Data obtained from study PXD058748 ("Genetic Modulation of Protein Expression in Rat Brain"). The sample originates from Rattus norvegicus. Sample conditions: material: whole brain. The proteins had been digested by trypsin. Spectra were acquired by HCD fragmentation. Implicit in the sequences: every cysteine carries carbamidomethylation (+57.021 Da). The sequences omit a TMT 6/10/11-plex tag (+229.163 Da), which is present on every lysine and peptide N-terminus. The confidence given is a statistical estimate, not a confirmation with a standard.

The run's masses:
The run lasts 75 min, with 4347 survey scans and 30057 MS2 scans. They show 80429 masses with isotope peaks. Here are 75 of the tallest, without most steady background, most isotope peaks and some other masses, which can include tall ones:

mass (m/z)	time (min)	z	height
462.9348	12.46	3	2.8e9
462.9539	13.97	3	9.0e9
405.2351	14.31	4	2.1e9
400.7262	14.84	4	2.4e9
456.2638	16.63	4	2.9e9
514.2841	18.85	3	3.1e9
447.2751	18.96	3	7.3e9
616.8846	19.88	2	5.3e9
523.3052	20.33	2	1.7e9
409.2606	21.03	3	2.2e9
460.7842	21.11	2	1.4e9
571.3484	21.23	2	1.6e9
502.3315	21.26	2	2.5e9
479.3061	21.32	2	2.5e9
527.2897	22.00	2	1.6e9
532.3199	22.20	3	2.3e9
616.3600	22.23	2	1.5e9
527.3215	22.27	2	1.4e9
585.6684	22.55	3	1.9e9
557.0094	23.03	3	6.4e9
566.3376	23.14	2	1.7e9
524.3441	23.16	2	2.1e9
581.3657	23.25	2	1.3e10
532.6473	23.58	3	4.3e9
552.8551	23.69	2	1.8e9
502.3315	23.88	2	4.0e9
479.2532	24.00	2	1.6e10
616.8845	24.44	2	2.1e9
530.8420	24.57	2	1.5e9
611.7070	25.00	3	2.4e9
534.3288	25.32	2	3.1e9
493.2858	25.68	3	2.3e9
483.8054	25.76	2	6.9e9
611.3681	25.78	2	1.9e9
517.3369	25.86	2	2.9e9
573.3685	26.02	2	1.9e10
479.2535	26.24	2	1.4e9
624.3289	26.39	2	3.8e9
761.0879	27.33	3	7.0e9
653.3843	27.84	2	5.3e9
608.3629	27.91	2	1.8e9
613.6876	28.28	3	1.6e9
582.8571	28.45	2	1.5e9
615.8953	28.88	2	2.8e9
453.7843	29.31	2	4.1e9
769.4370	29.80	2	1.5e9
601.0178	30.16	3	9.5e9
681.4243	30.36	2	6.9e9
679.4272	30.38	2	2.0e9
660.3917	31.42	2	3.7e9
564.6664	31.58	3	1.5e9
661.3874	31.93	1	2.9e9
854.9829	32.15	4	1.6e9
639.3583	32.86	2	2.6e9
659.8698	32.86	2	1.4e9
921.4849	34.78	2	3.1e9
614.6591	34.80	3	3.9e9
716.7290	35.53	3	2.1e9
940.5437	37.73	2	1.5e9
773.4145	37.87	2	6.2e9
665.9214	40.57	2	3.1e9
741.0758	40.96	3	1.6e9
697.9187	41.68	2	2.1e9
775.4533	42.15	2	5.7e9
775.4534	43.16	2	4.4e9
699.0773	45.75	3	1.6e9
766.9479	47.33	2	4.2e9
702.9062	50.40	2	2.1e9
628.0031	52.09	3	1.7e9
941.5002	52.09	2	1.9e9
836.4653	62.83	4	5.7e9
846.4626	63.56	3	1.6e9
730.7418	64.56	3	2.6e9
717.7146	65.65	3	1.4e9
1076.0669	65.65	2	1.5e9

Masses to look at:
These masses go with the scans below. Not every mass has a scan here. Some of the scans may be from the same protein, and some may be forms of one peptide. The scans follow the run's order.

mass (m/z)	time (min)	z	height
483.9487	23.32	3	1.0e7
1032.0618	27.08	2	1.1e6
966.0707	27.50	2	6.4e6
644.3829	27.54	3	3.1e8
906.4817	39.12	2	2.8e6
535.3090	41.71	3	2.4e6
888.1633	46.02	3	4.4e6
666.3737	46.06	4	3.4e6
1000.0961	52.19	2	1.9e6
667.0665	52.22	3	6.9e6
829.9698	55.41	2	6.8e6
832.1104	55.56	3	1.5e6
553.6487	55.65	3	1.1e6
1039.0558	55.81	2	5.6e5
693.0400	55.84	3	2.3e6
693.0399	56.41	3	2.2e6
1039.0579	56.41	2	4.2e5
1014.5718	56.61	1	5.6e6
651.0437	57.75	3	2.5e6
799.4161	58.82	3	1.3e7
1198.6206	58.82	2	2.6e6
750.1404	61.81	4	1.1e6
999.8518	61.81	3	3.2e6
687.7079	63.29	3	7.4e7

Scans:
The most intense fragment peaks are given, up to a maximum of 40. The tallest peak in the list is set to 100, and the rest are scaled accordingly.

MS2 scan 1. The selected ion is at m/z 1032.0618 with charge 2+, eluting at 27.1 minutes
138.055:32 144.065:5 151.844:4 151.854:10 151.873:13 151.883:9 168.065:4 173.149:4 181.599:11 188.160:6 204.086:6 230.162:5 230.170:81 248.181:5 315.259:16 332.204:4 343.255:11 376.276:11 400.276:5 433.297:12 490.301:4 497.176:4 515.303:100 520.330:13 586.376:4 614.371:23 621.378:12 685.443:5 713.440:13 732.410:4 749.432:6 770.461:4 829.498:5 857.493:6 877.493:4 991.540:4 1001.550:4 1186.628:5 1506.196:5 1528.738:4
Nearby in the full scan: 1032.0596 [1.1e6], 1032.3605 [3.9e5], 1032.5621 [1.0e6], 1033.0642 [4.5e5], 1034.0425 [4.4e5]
Best hit: IGDVVGSSGANQQTSGK
Certainty: very strong, 99%
Source protein: Phospholipase A-2-activating protein (Plaa, P54319)
Interpreted peaks: 376.276 -> y1, 433.297 -> y2, 520.330 -> y3, 621.378 -> y4, 749.432 -> y5, 877.493 -> y6, 991.540 -> y7, 343.255 -> b1, 400.276 -> b2, 515.303 -> b3, 614.371 -> b4, 713.440 -> b5, 770.461 -> b6, 857.493 -> b7, 1001.550 -> b9, 1186.628 -> b11, 732.410 -> y5-NH3, 315.259 -> a1, 586.376 -> a4, 685.443 -> a5, 829.498 -> a7, 230.170 -> cleaved tag

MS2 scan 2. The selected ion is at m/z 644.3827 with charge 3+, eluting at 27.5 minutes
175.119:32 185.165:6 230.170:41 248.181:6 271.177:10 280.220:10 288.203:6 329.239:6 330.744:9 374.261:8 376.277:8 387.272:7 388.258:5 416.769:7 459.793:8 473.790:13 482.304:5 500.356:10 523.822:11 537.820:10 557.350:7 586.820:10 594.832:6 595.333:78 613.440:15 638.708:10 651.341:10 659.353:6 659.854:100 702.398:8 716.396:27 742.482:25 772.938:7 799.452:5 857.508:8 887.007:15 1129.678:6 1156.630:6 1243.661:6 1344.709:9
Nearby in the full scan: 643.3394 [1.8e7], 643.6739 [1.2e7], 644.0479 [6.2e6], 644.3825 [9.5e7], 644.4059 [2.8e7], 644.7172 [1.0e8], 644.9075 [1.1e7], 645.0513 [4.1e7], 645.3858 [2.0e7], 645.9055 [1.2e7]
Best hit: KTSGNQDEILVIR
Certainty: very strong, 99%
Source protein: Dynamin-1 (Dnm1, P21575)
Interpreted peaks: 175.119 -> y1, 288.203 -> y2, 387.272 -> y3, 500.356 -> y4, 613.440 -> y5, 742.482 -> y6, 857.508 -> y7, 1156.630 -> y10, 1243.661 -> y11, 1344.709 -> y12, 388.258 -> b3(2+), 416.769 -> b4(2+), 473.790 -> b5(2+), 537.820 -> b6(2+), 595.333 -> b7(2+), 659.854 -> b8(2+), 716.396 -> b9(2+), 772.938 -> b10(2+), 271.177 -> y2-NH3, 586.820 -> b7-NH3(2+), 651.341 -> b8-NH3(2+), 638.708 -> parent-NH3(3+), 230.170 -> cleaved tag

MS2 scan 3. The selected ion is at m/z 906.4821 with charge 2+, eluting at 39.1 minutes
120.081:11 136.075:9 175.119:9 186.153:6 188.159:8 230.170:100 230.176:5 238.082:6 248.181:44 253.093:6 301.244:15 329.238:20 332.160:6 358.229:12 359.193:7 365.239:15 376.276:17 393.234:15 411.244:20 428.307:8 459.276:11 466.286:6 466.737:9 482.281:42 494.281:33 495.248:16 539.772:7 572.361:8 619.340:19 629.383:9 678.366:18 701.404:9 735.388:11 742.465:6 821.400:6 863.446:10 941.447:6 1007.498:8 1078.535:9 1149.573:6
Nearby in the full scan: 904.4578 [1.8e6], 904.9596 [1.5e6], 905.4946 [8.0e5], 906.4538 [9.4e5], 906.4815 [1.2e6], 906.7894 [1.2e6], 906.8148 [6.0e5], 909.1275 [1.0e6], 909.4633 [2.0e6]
Best hit: VVSNLESNSPYAFR
Certainty: strong, 90%
Source protein: RING-type E3 ubiquitin transferase (Trim36, F1LY63)
Interpreted peaks: 175.119 -> y1, 941.447 -> y8, 329.238 -> b1, 428.307 -> b2, 629.383 -> b4, 742.465 -> b5, 301.244 -> a1, 120.081 -> Imm-F, 136.075 -> Imm-Y, 230.170 -> cleaved tag

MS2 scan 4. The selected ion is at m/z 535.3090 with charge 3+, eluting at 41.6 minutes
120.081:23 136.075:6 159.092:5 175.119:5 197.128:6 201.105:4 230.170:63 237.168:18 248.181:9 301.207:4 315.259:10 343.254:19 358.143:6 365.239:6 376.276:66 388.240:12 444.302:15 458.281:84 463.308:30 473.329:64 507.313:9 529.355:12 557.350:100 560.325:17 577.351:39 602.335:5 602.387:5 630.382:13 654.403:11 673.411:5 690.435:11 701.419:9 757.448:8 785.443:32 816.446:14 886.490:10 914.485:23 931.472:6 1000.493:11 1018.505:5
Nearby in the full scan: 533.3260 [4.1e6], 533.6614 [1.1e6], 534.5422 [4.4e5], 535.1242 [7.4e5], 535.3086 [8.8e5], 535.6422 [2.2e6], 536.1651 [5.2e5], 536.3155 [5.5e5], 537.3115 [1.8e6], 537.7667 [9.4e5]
Best hit: LDVPMELNSK
Certainty: very strong, 99%
Source protein: Basal cell adhesion molecule (Bcam, Q9ESS6)
Interpreted peaks: 376.276 -> y1, 463.308 -> y2, 577.351 -> y3, 690.435 -> y4, 343.254 -> b1, 458.281 -> b2, 557.350 -> b3, 654.403 -> b4, 785.443 -> b5, 914.485 -> b6, 560.325 -> y3-NH3, 673.411 -> y4-NH3, 315.259 -> a1, 529.355 -> a3, 757.448 -> a5, 886.490 -> a6, 197.128 -> internal VP, 358.143 -> internal PME, 230.170 -> cleaved tag

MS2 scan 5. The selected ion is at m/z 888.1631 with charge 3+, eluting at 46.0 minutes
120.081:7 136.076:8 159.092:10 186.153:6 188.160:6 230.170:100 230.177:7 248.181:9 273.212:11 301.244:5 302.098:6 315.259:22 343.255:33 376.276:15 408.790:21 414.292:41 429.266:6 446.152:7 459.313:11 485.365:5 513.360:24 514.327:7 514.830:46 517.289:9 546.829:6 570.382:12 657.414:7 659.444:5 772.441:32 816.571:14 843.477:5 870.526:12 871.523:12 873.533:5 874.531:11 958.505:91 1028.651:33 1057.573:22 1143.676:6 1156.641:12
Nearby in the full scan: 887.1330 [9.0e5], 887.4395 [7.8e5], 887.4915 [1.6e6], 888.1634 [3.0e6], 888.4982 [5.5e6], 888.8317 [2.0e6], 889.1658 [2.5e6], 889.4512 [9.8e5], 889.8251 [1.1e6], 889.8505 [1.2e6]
Best hit: IAVGSDADVVIWDPDKM(+15.99)K
Certainty: very strong, 99%
Source protein: Dihydropyrimidinase-related protein 1 (Crmp1, Q62950)
Interpreted peaks: 376.276 -> y1, 546.829 -> y5(2+), 343.255 -> b1, 414.292 -> b2, 513.360 -> b3, 570.382 -> b4, 657.414 -> b5, 772.441 -> b6, 843.477 -> b7, 958.505 -> b8, 1057.573 -> b9, 1156.641 -> b10, 459.313 -> y2-CH4SO, 816.571 -> y3-CH4SO, 1028.651 -> y5-CH4SO, 514.830 -> y5-CH4SO(2+), 1143.676 -> y6-CH4SO, 315.259 -> a1, 485.365 -> a3, 302.098 -> internal DAD, 159.092 -> Imm-W, 230.170 -> cleaved tag

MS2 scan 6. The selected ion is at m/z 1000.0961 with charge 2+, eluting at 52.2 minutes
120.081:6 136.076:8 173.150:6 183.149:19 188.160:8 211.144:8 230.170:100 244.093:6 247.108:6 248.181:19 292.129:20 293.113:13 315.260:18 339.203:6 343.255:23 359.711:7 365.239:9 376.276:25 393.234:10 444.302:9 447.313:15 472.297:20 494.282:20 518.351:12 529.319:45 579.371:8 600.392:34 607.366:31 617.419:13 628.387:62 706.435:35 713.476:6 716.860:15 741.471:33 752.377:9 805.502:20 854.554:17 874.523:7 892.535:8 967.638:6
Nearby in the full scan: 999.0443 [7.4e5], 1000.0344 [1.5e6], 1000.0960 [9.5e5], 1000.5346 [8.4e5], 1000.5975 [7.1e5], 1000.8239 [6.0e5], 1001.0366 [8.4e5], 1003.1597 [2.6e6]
Best hit: LEGVILLGDQDVAAK
Certainty: very strong, 99%
Source protein: AHNAK nucleoprotein 2 (Ahnak2, A0A8I6AAE1)
Interpreted peaks: 376.276 -> y1, 447.313 -> y2, 518.351 -> y3, 617.419 -> y4, 343.255 -> b1, 472.297 -> b2, 529.319 -> b3, 628.387 -> b4, 741.471 -> b5, 854.554 -> b6, 967.638 -> b7, 600.392 -> y4-NH3, 315.260 -> a1, 444.302 -> a2, 713.476 -> a5, 244.093 -> internal DQ, 230.170 -> cleaved tag

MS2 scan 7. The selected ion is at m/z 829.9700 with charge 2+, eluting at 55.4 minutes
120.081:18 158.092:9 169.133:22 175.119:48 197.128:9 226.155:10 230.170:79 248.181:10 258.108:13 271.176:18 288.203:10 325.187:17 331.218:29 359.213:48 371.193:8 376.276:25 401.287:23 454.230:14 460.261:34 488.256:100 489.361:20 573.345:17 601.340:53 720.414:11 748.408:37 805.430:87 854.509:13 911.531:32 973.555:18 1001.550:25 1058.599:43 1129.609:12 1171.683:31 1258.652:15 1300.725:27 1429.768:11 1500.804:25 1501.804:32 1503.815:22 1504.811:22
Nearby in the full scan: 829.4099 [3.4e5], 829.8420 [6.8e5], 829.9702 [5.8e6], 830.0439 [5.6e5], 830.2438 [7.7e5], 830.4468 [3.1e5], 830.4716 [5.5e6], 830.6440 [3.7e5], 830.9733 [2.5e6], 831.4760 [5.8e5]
Best hit: EEIFGPVQEILR
Certainty: very strong, 99%
Source protein: Retinal dehydrogenase 2 (Aldh1a2, Q63639)
Interpreted peaks: 175.119 -> y1, 288.203 -> y2, 401.287 -> y3, 854.509 -> y7, 911.531 -> y8, 1058.599 -> y9, 1171.683 -> y10, 1300.725 -> y11, 359.213 -> b1, 488.256 -> b2, 601.340 -> b3, 748.408 -> b4, 805.430 -> b5, 1001.550 -> b7, 1129.609 -> b8, 1258.652 -> b9, 158.092 -> y1-NH3, 271.176 -> y2-NH3, 331.218 -> a1, 460.261 -> a2, 573.345 -> a3, 720.414 -> a4, 973.555 -> a7, 169.133 -> internal PV-CO, 197.128 -> internal PV, 258.108 -> internal QE, 325.187 -> internal PVQ, 371.193 -> internal QEI, 454.230 -> internal PVQE, 120.081 -> Imm-F, 230.170 -> cleaved tag

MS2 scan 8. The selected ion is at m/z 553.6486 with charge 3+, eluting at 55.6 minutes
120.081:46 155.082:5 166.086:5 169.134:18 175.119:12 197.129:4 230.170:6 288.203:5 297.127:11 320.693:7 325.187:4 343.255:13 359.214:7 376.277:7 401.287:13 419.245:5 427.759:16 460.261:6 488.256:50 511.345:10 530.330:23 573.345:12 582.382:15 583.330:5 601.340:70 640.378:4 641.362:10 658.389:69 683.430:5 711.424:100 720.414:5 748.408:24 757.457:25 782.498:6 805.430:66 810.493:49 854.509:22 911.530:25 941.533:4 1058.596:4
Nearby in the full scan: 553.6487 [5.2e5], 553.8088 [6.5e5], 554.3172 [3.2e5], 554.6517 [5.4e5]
Same neutral mass as scan 7, at another charge and at about the same time. The peaks in common include that scan's b4, b5, y1, y2, y3, y7, y8 and y9.
Best hit: EEIFGPVQEILR
Certainty: very strong, 99%
Source protein: Retinal dehydrogenase 2 (Aldh1a2, Q63639)
Interpreted peaks: 175.119 -> y1, 288.203 -> y2, 401.287 -> y3, 530.330 -> y4, 658.389 -> y5, 757.457 -> y6, 854.509 -> y7, 427.759 -> y7(2+), 911.530 -> y8, 1058.596 -> y9, 359.214 -> b1, 488.256 -> b2, 601.340 -> b3, 748.408 -> b4, 805.430 -> b5, 640.378 -> y5-H2O, 641.362 -> y5-NH3, 320.693 -> y5-H2O(2+), 419.245 -> y7-NH3(2+), 583.330 -> b3-H2O, 460.261 -> a2, 573.345 -> a3, 720.414 -> a4, 155.082 -> internal GP, 169.134 -> internal PV-CO, 197.129 -> internal PV, 325.187 -> internal PVQ, 120.081 -> Imm-F, 230.170 -> cleaved tag

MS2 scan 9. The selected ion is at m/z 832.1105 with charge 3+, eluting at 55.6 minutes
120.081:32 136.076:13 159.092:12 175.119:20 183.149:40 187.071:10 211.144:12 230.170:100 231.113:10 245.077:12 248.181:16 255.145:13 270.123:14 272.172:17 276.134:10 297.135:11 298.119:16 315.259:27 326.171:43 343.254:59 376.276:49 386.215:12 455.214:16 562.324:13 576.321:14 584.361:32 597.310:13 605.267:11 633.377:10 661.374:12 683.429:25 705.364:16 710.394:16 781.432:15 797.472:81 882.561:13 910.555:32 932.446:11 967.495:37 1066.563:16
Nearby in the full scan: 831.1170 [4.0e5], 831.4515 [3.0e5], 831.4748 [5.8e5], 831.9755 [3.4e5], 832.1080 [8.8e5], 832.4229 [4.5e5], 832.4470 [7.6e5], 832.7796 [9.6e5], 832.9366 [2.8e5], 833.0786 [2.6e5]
Best hit: IPGSVNIPLDEVGEALQM(+15.99)NPR
Certainty: strong, 90%
Source protein: Thiosulfate sulfurtransferase like domain containing 3 (Tstd3, A0ABK0LHM8)
Interpreted peaks: 175.119 -> y1, 272.172 -> y2, 386.215 -> y3, 343.254 -> b1, 584.361 -> b4, 683.429 -> b5, 797.472 -> b6, 910.555 -> b7, 255.145 -> y2-NH3, 597.310 -> y5-CH4SO, 710.394 -> y6-CH4SO, 781.432 -> y7-CH4SO, 967.495 -> y9-CH4SO, 1066.563 -> y10-CH4SO, 315.259 -> a1, 882.561 -> a7, 326.171 -> internal PLD, 455.214 -> internal PLDE, 230.170 -> cleaved tag

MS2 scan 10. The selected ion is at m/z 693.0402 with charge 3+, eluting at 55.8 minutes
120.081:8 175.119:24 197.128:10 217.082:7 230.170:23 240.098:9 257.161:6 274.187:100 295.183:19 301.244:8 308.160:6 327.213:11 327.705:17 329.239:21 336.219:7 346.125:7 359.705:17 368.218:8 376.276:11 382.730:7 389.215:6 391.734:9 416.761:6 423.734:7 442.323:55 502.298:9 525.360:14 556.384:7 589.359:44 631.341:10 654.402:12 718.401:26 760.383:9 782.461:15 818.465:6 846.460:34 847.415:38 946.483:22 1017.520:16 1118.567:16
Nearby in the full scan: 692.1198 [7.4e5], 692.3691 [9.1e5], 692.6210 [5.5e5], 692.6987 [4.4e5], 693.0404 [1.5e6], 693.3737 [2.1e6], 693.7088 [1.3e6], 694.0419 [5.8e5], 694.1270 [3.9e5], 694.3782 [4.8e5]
Best hit: VLM(+15.99)EQLTAVSEELDVR
Certainty: very strong, 99%
Source protein: Unconventional myosin-Va (Myo5a, Q9QYF3)
Interpreted peaks: 175.119 -> y1, 274.187 -> y2, 389.215 -> y3, 502.298 -> y4, 631.341 -> y5, 760.383 -> y6, 847.415 -> y7, 946.483 -> y8, 1017.520 -> y9, 1118.567 -> y10, 329.239 -> b1, 442.323 -> b2, 589.359 -> b3, 718.401 -> b4, 846.460 -> b5, 257.161 -> y2-NH3, 525.360 -> b3-CH4SO, 654.402 -> b4-CH4SO, 782.461 -> b5-CH4SO, 301.244 -> a1, 818.465 -> a5, 217.082 -> internal SE, 346.125 -> internal SEE, 230.170 -> cleaved tag

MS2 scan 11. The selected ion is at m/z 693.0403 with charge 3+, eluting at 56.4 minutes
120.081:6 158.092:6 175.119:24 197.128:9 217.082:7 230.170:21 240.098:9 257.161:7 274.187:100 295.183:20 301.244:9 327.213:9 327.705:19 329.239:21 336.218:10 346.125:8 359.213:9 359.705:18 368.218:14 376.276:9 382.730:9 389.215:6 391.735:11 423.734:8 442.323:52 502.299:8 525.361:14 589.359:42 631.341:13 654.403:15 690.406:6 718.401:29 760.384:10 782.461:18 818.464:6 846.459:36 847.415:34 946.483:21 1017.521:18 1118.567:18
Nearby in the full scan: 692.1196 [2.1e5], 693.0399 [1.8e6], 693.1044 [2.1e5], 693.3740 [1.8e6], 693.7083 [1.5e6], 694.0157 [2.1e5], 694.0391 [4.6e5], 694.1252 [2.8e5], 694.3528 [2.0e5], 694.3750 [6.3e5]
The same precursor as scan 10. The peaks in common include that scan's y3, y4, y5, y6, y7, y8, y9 and y10.
Best hit: VLM(+15.99)EQLTAVSEELDVR
Certainty: very strong, 99%
Source protein: Unconventional myosin-Va (Myo5a, Q9QYF3)
Interpreted peaks: 175.119 -> y1, 274.187 -> y2, 389.215 -> y3, 502.299 -> y4, 631.341 -> y5, 760.384 -> y6, 847.415 -> y7, 946.483 -> y8, 1017.521 -> y9, 1118.567 -> y10, 329.239 -> b1, 442.323 -> b2, 589.359 -> b3, 718.401 -> b4, 846.459 -> b5, 158.092 -> y1-NH3, 257.161 -> y2-NH3, 525.361 -> b3-CH4SO, 654.403 -> b4-CH4SO, 782.461 -> b5-CH4SO, 301.244 -> a1, 690.406 -> a4, 818.464 -> a5, 217.082 -> internal SE, 346.125 -> internal SEE, 230.170 -> cleaved tag

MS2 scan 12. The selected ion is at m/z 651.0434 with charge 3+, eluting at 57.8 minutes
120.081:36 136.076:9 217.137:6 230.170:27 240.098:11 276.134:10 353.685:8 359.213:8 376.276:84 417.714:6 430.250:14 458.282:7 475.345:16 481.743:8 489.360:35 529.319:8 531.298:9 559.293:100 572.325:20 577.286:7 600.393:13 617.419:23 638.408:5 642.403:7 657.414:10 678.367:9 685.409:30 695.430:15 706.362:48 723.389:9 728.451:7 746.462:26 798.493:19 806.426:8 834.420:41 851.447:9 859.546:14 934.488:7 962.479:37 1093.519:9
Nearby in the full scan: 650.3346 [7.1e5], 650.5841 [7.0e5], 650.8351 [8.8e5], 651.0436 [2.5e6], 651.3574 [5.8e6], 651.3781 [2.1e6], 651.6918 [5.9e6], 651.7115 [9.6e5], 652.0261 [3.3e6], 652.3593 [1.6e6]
Best hit: LDNLLLDTEGYVK
Certainty: very strong, 99%
Source protein: Serine/threonine-protein kinase N1 (Pkn1, Q63433)
Interpreted peaks: 376.276 -> y1, 475.345 -> y2, 638.408 -> y3, 695.430 -> y4, 458.282 -> b2, 572.325 -> b3, 685.409 -> b4, 798.493 -> b5, 657.414 -> a4, 136.076 -> Imm-Y, 230.170 -> cleaved tag
Probably mixed in: EAEFQQMLEQLK [z=3] - 430.250 -> b2, 489.360 -> y2, 559.293 -> b3, 617.419 -> y3, 706.362 -> b4, 746.462 -> y4, 834.420 -> b5, 859.546 -> y5, 962.479 -> b6, 1093.519 -> b7

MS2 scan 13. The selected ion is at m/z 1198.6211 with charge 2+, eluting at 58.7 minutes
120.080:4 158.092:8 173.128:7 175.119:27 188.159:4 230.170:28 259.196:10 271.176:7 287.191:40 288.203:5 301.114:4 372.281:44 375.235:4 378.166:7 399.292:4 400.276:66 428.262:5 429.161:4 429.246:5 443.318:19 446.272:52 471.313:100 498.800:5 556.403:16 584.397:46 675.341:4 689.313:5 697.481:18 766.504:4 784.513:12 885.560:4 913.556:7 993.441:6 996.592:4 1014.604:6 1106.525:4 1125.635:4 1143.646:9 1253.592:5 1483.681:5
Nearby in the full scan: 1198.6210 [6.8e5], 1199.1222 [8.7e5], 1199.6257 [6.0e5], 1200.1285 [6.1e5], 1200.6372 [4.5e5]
Best hit: GLAILSETEFLSCANDASIR
Certainty: very strong, 99%
Source protein: Phospholipase A-2-activating protein (Plaa, P54319)
Interpreted peaks: 175.119 -> y1, 288.203 -> y2, 375.235 -> y3, 446.272 -> y4, 675.341 -> y6, 993.441 -> y9, 1106.525 -> y10, 1253.592 -> y11, 1483.681 -> y13, 287.191 -> b1, 400.276 -> b2, 471.313 -> b3, 584.397 -> b4, 697.481 -> b5, 784.513 -> b6, 913.556 -> b7, 1014.604 -> b8, 1143.646 -> b9, 158.092 -> y1-NH3, 271.176 -> y2-NH3, 428.262 -> y4-H2O, 429.246 -> y4-NH3, 766.504 -> b6-H2O, 996.592 -> b8-H2O, 1125.635 -> b9-H2O, 259.196 -> a1, 372.281 -> a2, 443.318 -> a3, 556.403 -> a4, 885.560 -> a7, 301.114 -> internal AND, 378.166 -> internal TEF, 120.080 -> Imm-F, 230.170 -> cleaved tag

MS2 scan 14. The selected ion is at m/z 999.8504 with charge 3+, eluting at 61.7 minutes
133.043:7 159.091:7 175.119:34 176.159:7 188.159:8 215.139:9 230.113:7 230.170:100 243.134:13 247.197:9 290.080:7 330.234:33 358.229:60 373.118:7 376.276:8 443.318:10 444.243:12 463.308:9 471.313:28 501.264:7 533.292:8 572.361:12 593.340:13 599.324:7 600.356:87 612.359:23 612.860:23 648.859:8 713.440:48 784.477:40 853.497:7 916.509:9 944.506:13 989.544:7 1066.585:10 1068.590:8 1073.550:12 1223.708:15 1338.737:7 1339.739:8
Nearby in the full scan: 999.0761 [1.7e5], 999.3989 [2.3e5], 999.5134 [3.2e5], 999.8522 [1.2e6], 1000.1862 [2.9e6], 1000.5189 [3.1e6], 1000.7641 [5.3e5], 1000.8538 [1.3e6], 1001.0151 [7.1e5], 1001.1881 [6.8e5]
Best hit: QLELACETQEEVDSWKASFLR
Certainty: very strong, 99%
Source protein: Dynamin-1 (Dnm1, P21575)
Interpreted peaks: 175.119 -> y1, 593.340 -> y5, 1223.708 -> y8, 612.359 -> y8(2+), 1338.737 -> y9, 358.229 -> b1, 471.313 -> b2, 600.356 -> b3, 713.440 -> b4, 784.477 -> b5, 944.506 -> b6, 1073.550 -> b7, 330.234 -> a1, 443.318 -> a2, 572.361 -> a3, 916.509 -> a6, 215.139 -> internal LE-CO, 230.113 -> internal TQ, 243.134 -> internal LE, 290.080 -> internal CE, 133.043 -> Imm-C(cam), 159.091 -> Imm-W, 230.170 -> cleaved tag, 612.860 -> y8(2+)+i, 1339.739 -> y9+i

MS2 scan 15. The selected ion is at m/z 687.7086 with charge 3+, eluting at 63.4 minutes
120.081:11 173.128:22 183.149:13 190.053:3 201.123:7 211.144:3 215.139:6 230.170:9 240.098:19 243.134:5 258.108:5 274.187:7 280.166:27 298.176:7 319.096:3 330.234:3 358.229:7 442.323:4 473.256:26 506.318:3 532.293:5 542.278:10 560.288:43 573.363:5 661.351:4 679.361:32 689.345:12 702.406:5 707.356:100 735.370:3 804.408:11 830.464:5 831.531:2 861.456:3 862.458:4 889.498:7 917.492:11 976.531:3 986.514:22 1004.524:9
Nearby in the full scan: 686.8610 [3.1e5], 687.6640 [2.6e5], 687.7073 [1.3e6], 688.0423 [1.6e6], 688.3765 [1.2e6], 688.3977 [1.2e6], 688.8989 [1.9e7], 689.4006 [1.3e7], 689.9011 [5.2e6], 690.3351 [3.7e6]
Against scan 10, this peptide measures about 15.99 Da lighter. Recurring here: that scan's b2 and y2. Moved by the same mass: scan 10's b3 to 573.363, b4 to 702.406, b5 to 830.464.
Best hit: VLMEQLTAVSEELDVR
Certainty: strong, 90%
Source protein: Unconventional myosin-Va (Myo5a, Q9QYF3)
Interpreted peaks: 274.187 -> y2, 442.323 -> b2, 573.363 -> b3, 702.406 -> b4, 830.464 -> b5, 230.170 -> cleaved tag

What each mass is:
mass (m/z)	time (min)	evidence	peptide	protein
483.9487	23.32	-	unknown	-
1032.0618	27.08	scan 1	IGDVVGSSGANQQTSGK	Plaa
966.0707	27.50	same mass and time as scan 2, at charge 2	KTSGNQDEILVIR	Dnm1
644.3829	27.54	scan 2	KTSGNQDEILVIR	Dnm1
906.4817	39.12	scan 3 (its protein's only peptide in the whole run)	VVSNLESNSPYAFR	Trim36 (rests on one peptide)
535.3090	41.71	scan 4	LDVPMELNSK	Bcam
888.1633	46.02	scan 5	IAVGSDADVVIWDPDKM(+15.99)K	Crmp1
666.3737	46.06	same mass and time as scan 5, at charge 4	IAVGSDADVVIWDPDKM(+15.99)K	Crmp1
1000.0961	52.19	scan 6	LEGVILLGDQDVAAK	Ahnak2
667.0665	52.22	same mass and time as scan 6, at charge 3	LEGVILLGDQDVAAK	Ahnak2
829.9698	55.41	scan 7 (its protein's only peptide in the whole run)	EEIFGPVQEILR	Aldh1a2 (rests on one peptide)
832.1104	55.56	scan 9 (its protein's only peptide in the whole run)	IPGSVNIPLDEVGEALQM(+15.99)NPR	Tstd3 (rests on one peptide)
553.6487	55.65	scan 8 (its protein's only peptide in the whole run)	EEIFGPVQEILR	Aldh1a2 (rests on one peptide)
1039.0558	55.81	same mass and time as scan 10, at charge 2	VLM(+15.99)EQLTAVSEELDVR	Myo5a
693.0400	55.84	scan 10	VLM(+15.99)EQLTAVSEELDVR	Myo5a
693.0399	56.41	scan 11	VLM(+15.99)EQLTAVSEELDVR	Myo5a
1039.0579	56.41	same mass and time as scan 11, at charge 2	VLM(+15.99)EQLTAVSEELDVR	Myo5a
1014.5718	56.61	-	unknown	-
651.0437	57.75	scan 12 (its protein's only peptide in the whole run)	LDNLLLDTEGYVK	Pkn1 (rests on one peptide)
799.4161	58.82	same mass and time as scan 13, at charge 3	GLAILSETEFLSCANDASIR	Plaa
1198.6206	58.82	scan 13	GLAILSETEFLSCANDASIR	Plaa
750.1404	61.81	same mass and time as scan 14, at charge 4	QLELACETQEEVDSWKASFLR	Dnm1
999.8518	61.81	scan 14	QLELACETQEEVDSWKASFLR	Dnm1
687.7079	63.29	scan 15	VLMEQLTAVSEELDVR	Myo5a

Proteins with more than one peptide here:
- Scans 1 and 13: 2 peptides of Phospholipase A-2-activating protein (Plaa, P54319). These scans cover residues 196-215 and 377-393 of its 795 residues.
- Scans 2 and 14: 2 peptides of Dynamin-1 (Dnm1, P21575). These scans cover residues 510-522 and 602-622 of its 864 residues.